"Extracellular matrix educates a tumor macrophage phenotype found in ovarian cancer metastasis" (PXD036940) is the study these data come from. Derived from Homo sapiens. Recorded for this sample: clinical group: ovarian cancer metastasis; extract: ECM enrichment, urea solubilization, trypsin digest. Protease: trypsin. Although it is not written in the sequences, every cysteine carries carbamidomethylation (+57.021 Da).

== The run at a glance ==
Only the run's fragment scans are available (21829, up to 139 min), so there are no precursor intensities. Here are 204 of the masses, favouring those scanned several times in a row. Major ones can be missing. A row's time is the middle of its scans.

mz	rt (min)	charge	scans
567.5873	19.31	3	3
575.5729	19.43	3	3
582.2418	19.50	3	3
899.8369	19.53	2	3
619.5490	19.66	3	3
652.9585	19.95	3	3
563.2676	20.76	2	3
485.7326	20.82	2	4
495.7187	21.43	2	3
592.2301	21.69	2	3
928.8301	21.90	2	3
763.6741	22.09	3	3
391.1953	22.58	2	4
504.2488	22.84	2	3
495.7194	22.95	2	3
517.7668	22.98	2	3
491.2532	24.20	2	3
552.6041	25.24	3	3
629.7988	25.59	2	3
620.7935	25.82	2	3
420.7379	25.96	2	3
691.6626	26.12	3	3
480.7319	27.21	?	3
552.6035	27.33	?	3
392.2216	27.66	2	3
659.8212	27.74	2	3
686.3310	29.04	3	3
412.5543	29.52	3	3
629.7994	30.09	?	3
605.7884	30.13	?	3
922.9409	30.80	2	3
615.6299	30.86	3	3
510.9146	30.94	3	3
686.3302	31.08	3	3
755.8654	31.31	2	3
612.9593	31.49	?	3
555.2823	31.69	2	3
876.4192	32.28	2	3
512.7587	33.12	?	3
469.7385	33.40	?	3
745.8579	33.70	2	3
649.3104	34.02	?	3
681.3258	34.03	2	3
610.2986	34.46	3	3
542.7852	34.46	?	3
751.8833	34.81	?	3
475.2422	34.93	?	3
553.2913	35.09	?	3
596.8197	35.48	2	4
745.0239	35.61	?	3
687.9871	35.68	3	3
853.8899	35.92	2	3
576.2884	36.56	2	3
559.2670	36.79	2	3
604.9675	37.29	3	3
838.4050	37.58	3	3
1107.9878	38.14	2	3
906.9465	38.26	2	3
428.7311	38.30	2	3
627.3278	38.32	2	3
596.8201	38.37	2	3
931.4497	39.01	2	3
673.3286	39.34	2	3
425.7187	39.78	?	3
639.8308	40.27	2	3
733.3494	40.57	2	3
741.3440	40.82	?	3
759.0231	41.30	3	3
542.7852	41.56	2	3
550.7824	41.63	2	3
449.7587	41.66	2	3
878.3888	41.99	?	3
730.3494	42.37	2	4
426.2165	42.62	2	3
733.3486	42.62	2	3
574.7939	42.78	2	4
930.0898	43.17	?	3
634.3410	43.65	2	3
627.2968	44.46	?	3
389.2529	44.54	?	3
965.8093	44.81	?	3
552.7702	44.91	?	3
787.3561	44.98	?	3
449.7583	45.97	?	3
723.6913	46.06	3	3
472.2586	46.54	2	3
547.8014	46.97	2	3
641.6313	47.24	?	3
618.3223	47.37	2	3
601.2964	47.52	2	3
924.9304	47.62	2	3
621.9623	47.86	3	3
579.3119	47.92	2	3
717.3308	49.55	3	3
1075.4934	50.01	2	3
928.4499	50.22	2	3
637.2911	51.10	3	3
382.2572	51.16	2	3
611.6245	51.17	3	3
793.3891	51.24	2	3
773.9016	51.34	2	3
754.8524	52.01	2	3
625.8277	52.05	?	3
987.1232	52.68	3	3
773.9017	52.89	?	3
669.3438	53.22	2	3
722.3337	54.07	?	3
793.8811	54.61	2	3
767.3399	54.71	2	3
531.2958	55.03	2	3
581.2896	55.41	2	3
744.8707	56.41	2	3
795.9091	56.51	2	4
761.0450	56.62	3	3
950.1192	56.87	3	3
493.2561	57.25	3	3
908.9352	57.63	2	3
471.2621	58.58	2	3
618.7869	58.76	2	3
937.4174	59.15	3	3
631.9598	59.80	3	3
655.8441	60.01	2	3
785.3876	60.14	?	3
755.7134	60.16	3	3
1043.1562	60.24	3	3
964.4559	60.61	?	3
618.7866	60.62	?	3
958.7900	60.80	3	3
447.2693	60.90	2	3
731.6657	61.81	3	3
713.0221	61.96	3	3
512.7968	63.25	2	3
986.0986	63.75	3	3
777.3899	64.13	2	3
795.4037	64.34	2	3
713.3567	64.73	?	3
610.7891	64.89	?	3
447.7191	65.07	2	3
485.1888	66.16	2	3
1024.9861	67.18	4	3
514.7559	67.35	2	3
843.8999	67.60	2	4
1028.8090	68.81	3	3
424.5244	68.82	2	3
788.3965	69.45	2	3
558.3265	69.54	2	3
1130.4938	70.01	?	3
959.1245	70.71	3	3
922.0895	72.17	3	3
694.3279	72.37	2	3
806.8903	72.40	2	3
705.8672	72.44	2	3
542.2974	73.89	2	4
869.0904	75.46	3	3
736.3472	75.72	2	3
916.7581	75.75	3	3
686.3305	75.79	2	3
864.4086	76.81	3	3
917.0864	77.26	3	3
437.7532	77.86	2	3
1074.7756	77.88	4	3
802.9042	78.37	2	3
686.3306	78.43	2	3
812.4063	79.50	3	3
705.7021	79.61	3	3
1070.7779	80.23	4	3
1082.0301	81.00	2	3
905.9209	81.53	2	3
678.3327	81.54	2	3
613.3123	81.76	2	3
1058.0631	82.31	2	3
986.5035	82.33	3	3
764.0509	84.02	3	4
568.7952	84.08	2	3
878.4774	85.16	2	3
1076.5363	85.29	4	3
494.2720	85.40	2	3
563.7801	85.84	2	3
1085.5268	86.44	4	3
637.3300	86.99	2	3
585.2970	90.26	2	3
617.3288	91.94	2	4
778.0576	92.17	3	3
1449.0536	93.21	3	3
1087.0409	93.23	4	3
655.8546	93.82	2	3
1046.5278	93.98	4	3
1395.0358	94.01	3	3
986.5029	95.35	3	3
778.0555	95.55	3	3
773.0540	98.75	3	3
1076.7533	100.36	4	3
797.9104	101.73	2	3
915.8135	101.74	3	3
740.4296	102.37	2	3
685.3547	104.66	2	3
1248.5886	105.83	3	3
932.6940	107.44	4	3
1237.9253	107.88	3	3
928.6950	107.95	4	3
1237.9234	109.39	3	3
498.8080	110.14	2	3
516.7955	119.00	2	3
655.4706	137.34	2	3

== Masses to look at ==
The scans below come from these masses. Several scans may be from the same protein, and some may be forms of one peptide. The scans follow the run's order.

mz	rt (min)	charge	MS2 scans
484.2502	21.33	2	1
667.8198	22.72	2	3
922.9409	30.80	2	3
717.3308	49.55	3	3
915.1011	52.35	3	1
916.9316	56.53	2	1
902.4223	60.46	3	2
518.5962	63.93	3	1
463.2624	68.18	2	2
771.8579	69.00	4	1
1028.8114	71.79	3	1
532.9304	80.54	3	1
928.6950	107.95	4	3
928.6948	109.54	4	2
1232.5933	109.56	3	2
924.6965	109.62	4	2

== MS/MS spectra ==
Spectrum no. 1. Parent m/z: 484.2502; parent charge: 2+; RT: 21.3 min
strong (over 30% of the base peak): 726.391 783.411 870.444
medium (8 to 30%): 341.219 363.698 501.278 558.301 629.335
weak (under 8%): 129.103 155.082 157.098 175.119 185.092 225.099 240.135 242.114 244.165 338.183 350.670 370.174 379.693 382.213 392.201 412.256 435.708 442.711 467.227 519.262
Best match: PSGPAGPTGAR 99%
Fragment matches:
y1+	175.12
y5+	501.28
y6+	558.30
y7+	629.34
y8+	726.39
y8++	363.70
y9+	783.41
y10+	870.44
b2+	185.09
b3+	242.11
b6+	467.23
a2+	157.10
GP internal	155.08

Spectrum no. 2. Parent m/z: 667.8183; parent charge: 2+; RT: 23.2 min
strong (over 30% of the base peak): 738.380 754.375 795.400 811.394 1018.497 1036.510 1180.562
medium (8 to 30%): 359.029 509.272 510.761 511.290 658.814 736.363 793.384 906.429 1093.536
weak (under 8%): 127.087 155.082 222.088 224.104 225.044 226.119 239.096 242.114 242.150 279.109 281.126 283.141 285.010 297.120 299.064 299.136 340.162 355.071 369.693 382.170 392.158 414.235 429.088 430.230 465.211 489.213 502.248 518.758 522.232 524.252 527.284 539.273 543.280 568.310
Best match: GPSGP(ox)QGP(ox)GGPP(ox)GPK 50% or GPSGP(ox)QGP(ox)GGPPGP(ox)K 25% or another sequence or form 25%
These differ only in where the modification sits.
Fragment matches (first sequence):
y4+	414.24
y5+	511.29
y6+	568.31
y8+	738.38
y8++	369.69
y9+	795.40
y11+	1036.51
y11++	518.76
y12+	1093.54
y13+	1180.56
b2+	155.08
b3+	242.11
b4+	299.14
y10-NH3+	906.43
b3-H2O+	224.10
b4-H2O+	281.13
b6-H2O+	522.23
a2+	127.09
prec-H2O++	658.81

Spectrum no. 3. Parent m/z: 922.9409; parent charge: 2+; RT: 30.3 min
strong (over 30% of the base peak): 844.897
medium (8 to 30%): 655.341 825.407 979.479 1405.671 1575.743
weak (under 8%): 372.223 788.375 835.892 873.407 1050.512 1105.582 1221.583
Best match: VGP(ox)P(ox)GPSGNAGPP(ox)GP(ox)P(ox)GPAGK 60% or VGP(ox)P(ox)GPSGNAGPP(ox)GPP(ox)GP(ox)AGK 10% or another sequence or form 30%
These differ only in where the modification sits.
Fragment matches (first sequence):
y4+	372.22
y7+	655.34
y9+	825.41
y11+	979.48
y12+	1050.51
y14+	1221.58
y16+	1405.67
y18+	1575.74
y18++	788.38
y19++	844.90
y20++	873.41
y19-H2O++	835.89

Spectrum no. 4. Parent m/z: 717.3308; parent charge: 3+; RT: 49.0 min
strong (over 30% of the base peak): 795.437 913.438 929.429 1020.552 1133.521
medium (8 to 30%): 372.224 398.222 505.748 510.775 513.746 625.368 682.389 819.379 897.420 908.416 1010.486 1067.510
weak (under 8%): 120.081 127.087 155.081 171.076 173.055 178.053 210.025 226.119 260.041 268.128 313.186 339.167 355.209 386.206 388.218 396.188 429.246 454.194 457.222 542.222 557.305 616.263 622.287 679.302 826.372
Best match: GEP(ox)GPP(ox)GP(ox)AGFAGPP(ox)GADGQPGAK 30% or another sequence or form 70%
Fragment matches:
y4+	372.22
y6+	557.31
y10+	913.44
y10++	457.22
y11+	1010.49
y11++	505.75
y12+	1067.51
y20++	897.42
b5+	454.19
AGP internal	226.12
P(ox)GP internal	268.13
AGPP(ox) internal	339.17
P(ox)GADGQ internal	542.22
F immonium	120.08

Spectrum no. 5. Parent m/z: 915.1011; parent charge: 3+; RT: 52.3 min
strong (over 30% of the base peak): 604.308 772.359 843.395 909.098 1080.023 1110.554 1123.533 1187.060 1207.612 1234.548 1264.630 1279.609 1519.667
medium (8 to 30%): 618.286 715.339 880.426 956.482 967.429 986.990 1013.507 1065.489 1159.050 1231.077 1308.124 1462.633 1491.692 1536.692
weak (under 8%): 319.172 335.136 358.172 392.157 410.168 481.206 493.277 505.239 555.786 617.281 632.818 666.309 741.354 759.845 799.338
Best match: QGPSGASGERGPP(ox)GPMGPPGLAGPP(ox)GESGR 70% or another sequence or form 30%
Fragment matches:
y3+	319.17
y5+	505.24
y6+	618.29
y7+	715.34
y7++	358.17
y8+	772.36
y9+	843.40
y10+	956.48
y11+	1013.51
y12+	1110.55
y12++	555.79
y13+	1207.61
y13++	604.31
y14+	1264.63
y14++	632.82
y19++	880.43
y21++	986.99
y23++	1080.02
y24++	1123.53
y25++	1159.05
y27++	1231.08
y28++	1279.61
y29++	1308.12
b17+	1536.69
b5-NH3+	410.17
b6-NH3+	481.21
b11-NH3+	967.43
b14-NH3+	1234.55
b14-H2O++	617.28
b15-NH3++	666.31
b16-NH3+	1462.63
b17-NH3+	1519.67
b17-H2O++	759.85
prec-H2O+++	909.10
PPGLAG internal	493.28

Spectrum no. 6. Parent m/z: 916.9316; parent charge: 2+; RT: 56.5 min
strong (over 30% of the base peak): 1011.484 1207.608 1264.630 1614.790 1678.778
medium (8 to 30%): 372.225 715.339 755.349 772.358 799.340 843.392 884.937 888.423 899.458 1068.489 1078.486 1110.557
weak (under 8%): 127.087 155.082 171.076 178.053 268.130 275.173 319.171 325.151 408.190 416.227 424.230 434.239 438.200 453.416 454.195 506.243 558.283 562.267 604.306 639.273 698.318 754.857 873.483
Best match: GPP(ox)GP(ox)MGPPGLAGPP(ox)GESGR 55% or GPP(ox)GPM(ox)GPPGLAGPP(ox)GESGR 15% or another sequence or form 30%
These differ only in where the modification sits.
Fragment matches (first sequence):
y3+	319.17
y7+	715.34
y8+	772.36
y9+	843.39
y12+	1110.56
y13+	1207.61
y13++	604.31
y14+	1264.63
y16++	754.86
y18+	1678.78
y19++	888.42
b2+	155.08
b3+	268.13
b4+	325.15
b5+	438.20
y7-NH3+	698.32
a2+	127.09
P(ox)G internal	171.08

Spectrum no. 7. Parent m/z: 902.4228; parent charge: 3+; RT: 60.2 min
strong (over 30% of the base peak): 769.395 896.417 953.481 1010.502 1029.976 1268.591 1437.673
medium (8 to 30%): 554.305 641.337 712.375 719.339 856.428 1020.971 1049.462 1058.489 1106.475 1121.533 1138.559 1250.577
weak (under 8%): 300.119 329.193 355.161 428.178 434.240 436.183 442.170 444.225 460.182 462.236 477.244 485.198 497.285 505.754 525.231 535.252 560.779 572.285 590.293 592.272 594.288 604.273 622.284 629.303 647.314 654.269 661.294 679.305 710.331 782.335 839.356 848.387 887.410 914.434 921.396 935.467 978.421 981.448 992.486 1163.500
Best match: GFSGLQGPP(ox)GPP(ox)GSP(ox)GEQGPSGASGPAGPR 70% or another sequence or form 30%
Fragment matches:
y3+	329.19
y5+	497.29
y6+	554.31
y7+	641.34
y8+	712.38
y9+	769.40
y10+	856.43
y11+	953.48
y11++	477.24
y12+	1010.50
y12++	505.75
y13+	1138.56
y16+	1437.67
y16++	719.34
y20++	896.42
y22++	981.45
y23++	1029.98
y24++	1058.49
b5+	462.24
b6+	590.29
b7+	647.31
b10+	914.43
b14+	1268.59
y11-H2O+	935.47
y12-H2O+	992.49
y13-NH3+	1121.53
y13-H2O++	560.78
y16-H2O++	710.33
y20-H2O++	887.41
y23-H2O++	1020.97
b5-H2O+	444.23
b6-H2O+	572.29
b7-H2O+	629.30
b14-H2O+	1250.58
a5+	434.24
P(ox)GE internal	300.12
PP(ox)GS internal	355.16
P(ox)GEQ internal	428.18
P(ox)GEQG internal	485.20
P(ox)GPP(ox)GS internal	525.23
PP(ox)GPP(ox)G internal	535.25

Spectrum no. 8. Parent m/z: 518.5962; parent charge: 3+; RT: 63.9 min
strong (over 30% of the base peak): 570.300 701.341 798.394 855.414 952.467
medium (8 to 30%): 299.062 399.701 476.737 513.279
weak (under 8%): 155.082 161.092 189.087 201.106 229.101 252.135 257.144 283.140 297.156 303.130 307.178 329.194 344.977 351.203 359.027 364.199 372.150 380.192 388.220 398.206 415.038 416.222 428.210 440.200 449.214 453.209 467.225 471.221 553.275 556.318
Best match: STGGISVPGPMGPSGPR 99%
Fragment matches:
y3+	329.19
y4+	416.22
y5+	513.28
y5++	257.14
y6+	570.30
y7+	701.34
y8+	798.39
y8++	399.70
y9+	855.41
y9++	428.21
y10+	952.47
y10++	476.74
b2+	189.09
b4+	303.13
y6-NH3+	553.28
b5-H2O+	398.21
a2+	161.09
PG internal	155.08
PM-CO internal	201.11
PM internal	229.10
PGP internal	252.14
VPGP internal	351.20
PGPMG internal	440.20

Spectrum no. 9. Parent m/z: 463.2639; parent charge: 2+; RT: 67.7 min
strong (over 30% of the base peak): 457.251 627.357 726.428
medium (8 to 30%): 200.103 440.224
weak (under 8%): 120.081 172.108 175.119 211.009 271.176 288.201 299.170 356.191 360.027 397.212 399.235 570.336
Best match: (carb)-GVVGLPGQR 85% or another sequence or form 15%
Fragment matches:
y1+	175.12
y4+	457.25
y5+	570.34
y6+	627.36
y7+	726.43
b2+	200.10
b3+	299.17
b4+	356.19
y4-NH3+	440.22
a2+	172.11
a3+	271.18

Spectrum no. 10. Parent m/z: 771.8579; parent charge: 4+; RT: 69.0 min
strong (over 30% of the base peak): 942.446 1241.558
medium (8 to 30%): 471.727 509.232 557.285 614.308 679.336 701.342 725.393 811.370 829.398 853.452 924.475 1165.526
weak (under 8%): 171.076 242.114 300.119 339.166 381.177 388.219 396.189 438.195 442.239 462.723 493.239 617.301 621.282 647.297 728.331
Best match: GLP(ox)GPP(ox)GAP(ox)GPQGFQGPPGEP(ox)GEP(ox)GASGPMGPR 35% or another sequence or form 65%
Fragment matches:
y5+	557.29
y6+	614.31
y7+	701.34
y9+	829.40
y10+	942.45
y10++	471.73
y13+	1241.56
y13++	621.28
y17++	811.37
b8+	679.34
y10-H2O++	462.72
P(ox)G internal	171.08
P(ox)GA internal	242.11
GEP(ox) internal	300.12
PP(ox)GA internal	339.17
P(ox)GPP(ox) internal	381.18
P(ox)GPQ internal	396.19
P(ox)GPP(ox)G internal	438.20
P(ox)GPP(ox)GA internal	509.23

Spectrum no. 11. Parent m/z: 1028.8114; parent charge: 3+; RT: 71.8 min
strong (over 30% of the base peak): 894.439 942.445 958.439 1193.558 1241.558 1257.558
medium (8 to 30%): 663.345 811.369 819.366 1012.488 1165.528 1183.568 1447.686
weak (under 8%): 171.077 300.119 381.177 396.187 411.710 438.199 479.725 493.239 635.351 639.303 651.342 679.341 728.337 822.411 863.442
Best match: GLP(ox)GPPGAP(ox)GPQGFQGPP(ox)GEPGEP(ox)GASGPM(ox)GPR 20% or GLP(ox)GPPGAP(ox)GPQGFQGPPGEP(ox)GEP(ox)GASGPM(ox)GPR 10% or another sequence or form 70%
These differ only in where the modification sits.
Fragment matches (first sequence):
y10+	958.44
y10++	479.73
y13+	1241.56
y17++	819.37
b8+	663.35
b16+	1447.69
y10-CH4SO+	894.44
a8+	635.35
P(ox)GE internal	300.12
P(ox)GPQ internal	396.19
P(ox)GPPGA internal	493.24

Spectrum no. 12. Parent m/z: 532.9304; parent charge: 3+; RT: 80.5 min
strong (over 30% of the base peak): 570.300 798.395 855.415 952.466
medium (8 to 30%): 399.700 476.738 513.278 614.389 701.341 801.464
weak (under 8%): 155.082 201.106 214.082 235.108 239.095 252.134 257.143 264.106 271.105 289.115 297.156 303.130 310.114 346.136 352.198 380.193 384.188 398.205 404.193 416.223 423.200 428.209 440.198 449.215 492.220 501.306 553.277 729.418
Compared with scan 8, this peptide measures about 43.00 Da heavier. Recurring here: that scan's y6+, y7+, y8+, y8++, y9+, y9++, y10+ and y10++. Shifted by that mass: that scan's b4+ to 346.14.
Best match: (carb)-STGGISVPGPMGPSGPR 85% or another sequence or form 15%
Fragment matches:
y4+	416.22
y5+	513.28
y5++	257.14
y6+	570.30
y7+	701.34
y8+	798.40
y8++	399.70
y9+	855.42
y9++	428.21
y10+	952.47
y10++	476.74
b3+	289.12
b4+	346.14
y6-NH3+	553.28
b2-H2O+	214.08
b3-H2O+	271.11
PG internal	155.08
PGP internal	252.13
PGPMG internal	440.20

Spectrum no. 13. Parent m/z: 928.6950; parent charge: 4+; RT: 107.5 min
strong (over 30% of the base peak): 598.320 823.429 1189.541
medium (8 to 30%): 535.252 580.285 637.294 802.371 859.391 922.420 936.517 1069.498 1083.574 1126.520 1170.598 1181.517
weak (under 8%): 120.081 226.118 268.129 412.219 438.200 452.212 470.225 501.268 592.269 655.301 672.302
Best match: TGDAGPVGPP(ox)GP(ox)PGP(ox)P(ox)GPPGPPSAGFDFSFLPQPPQEK 10% or TGDAGPVGP(ox)PGPP(ox)GP(ox)P(ox)GPPGPPSAGFDFSFLPQPPQEK 10% or TGDAGPVGP(ox)PGP(ox)PGPP(ox)GPP(ox)GPPSAGFDFSFLPQPPQEK 10% or another sequence or form 70%
These differ only in where the modification sits.
Fragment matches (first sequence):
y4+	501.27
y5+	598.32
y7+	823.43
y7++	412.22
y8+	936.52
y9+	1083.57
y10+	1170.60
b8+	655.30
b11+	922.42
b14+	1189.54
b8-H2O+	637.29
PQ internal	226.12
GPP(ox) internal	268.13
PPQE internal	452.21
PP(ox)GP(ox)PG internal	535.25
F immonium	120.08

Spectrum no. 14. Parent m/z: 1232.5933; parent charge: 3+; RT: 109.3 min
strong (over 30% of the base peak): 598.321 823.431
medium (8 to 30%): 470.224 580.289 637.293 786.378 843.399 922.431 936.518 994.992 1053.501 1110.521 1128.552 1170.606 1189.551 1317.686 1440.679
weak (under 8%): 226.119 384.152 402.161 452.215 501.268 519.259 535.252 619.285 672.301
Best match: TGDAGPVGPP(ox)GP(ox)PGPPGP(ox)PGPPSAGFDFSFLPQPPQEK 30% or another sequence or form 70%
Fragment matches:
y4+	501.27
y5+	598.32
y7+	823.43
y8+	936.52
y11+	1317.69
y18++	994.99
y21++	1128.55
b5+	402.16
b11+	922.43
b14+	1189.55
b17+	1440.68
b5-H2O+	384.15
b8-H2O+	637.29
PQ internal	226.12
PPQE internal	452.22
P(ox)PGPPG internal	519.26
PP(ox)GP(ox)PG internal	535.25

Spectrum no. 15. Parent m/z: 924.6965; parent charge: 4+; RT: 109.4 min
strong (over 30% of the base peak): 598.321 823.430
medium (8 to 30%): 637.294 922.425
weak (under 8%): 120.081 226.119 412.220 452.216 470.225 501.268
Best match: unassigned

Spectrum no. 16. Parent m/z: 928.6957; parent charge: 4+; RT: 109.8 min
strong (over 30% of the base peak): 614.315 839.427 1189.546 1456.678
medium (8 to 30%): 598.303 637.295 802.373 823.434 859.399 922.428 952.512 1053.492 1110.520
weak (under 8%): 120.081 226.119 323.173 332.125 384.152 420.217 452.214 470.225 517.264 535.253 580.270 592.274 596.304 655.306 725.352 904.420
Best match: TGDAGPVGPP(ox)GP(ox)PGP(ox)PGPPGPPSAGFDFSFLPQPP(ox)QEK 10% or TGDAGPVGP(ox)PGPP(ox)GP(ox)PGPPGPPSAGFDFSFLPQPP(ox)QEK 10% or TGDAGPVGP(ox)PGP(ox)PGPP(ox)GPPGPPSAGFDFSFLPQPP(ox)QEK 10% or another sequence or form 70%
These differ only in where the modification sits.
Fragment matches (first sequence):
y4+	517.26
y5+	614.32
y7+	839.43
y7++	420.22
y8+	952.51
b8+	655.31
b11+	922.43
b14+	1189.55
b17+	1456.68
y5-H2O+	596.30
y6-NH3+	725.35
b5-H2O+	384.15
b7-H2O+	580.27
b8-H2O+	637.30
b11-H2O+	904.42
PQ internal	226.12
PQP internal	323.17
PP(ox)GP(ox)PG internal	535.25
F immonium	120.08

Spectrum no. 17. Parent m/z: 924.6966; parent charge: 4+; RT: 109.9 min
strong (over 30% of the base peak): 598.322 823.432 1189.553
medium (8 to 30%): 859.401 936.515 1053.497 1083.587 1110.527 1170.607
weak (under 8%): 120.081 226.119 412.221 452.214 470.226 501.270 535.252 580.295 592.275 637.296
Best match: TGDAGPVGP(ox)P(ox)GPPGP(ox)PGPPGPPSAGFDFSFLPQPPQEK 15% or TGDAGPVGP(ox)PGPP(ox)GP(ox)PGPPGPPSAGFDFSFLPQPPQEK 15% or another sequence or form 70%
These differ only in where the modification sits.
Fragment matches (first sequence):
y4+	501.27
y5+	598.32
y7+	823.43
y7++	412.22
y8+	936.52
y9+	1083.59
y10+	1170.61
b14+	1189.55
b8-H2O+	637.30
PQ internal	226.12
PPQE internal	452.21
P(ox)P(ox)GPPG internal	535.25
F immonium	120.08

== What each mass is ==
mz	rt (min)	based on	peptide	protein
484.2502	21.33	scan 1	PSGPAGPTGAR	COL1A1
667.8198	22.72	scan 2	GPSGP(ox)QGP(ox)GGPP(ox)GPK (only a guess)	COL1A1, if the peptide is right
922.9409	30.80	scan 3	VGP(ox)P(ox)GPSGNAGPP(ox)GP(ox)P(ox)GPAGK (uncertain)	COL1A1, if the peptide is right
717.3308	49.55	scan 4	GEP(ox)GPP(ox)GP(ox)AGFAGPP(ox)GADGQPGAK (only a guess)	COL1A1, if the peptide is right
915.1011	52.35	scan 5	QGPSGASGERGPP(ox)GPMGPPGLAGPP(ox)GESGR (uncertain)	COL1A1, if the peptide is right
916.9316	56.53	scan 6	GPP(ox)GP(ox)MGPPGLAGPP(ox)GESGR (uncertain)	COL1A1, if the peptide is right
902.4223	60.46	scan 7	GFSGLQGPP(ox)GPP(ox)GSP(ox)GEQGPSGASGPAGPR (uncertain)	COL1A1, if the peptide is right
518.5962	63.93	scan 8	STGGISVPGPMGPSGPR	COL1A1
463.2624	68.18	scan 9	(carb)-GVVGLPGQR	COL1A1
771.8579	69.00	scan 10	GLP(ox)GPP(ox)GAP(ox)GPQGFQGPPGEP(ox)GEP(ox)GASGPMGPR (only a guess)	COL1A1, if the peptide is right
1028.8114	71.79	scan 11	GLP(ox)GPPGAP(ox)GPQGFQGPP(ox)GEPGEP(ox)GASGPM(ox)GPR (only a guess)	COL1A1, if the peptide is right
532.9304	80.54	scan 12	(carb)-STGGISVPGPMGPSGPR	COL1A1
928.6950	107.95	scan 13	TGDAGPVGPP(ox)GP(ox)PGP(ox)P(ox)GPPGPPSAGFDFSFLPQPPQEK (only a guess)	COL1A1, if the peptide is right
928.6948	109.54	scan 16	TGDAGPVGPP(ox)GP(ox)PGP(ox)PGPPGPPSAGFDFSFLPQPP(ox)QEK (only a guess)	COL1A1, if the peptide is right
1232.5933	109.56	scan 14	TGDAGPVGPP(ox)GP(ox)PGPPGP(ox)PGPPSAGFDFSFLPQPPQEK (only a guess)	COL1A1, if the peptide is right
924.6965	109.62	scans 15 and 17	TGDAGPVGP(ox)P(ox)GPPGP(ox)PGPPGPPSAGFDFSFLPQPPQEK (only a guess)	COL1A1, if the peptide is right

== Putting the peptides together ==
- Scans 1, 8, 9 and 12: 3 peptides of Collagen alpha-1(I) chain (COL1A1, P02452). These scans cover residues 171-187, 786-796 and 959-967 of its 1464 residues. Scans 2, 3, 4, 5, 6, 7, 10, 11, 13, 14, 16 and 17 may belong here too.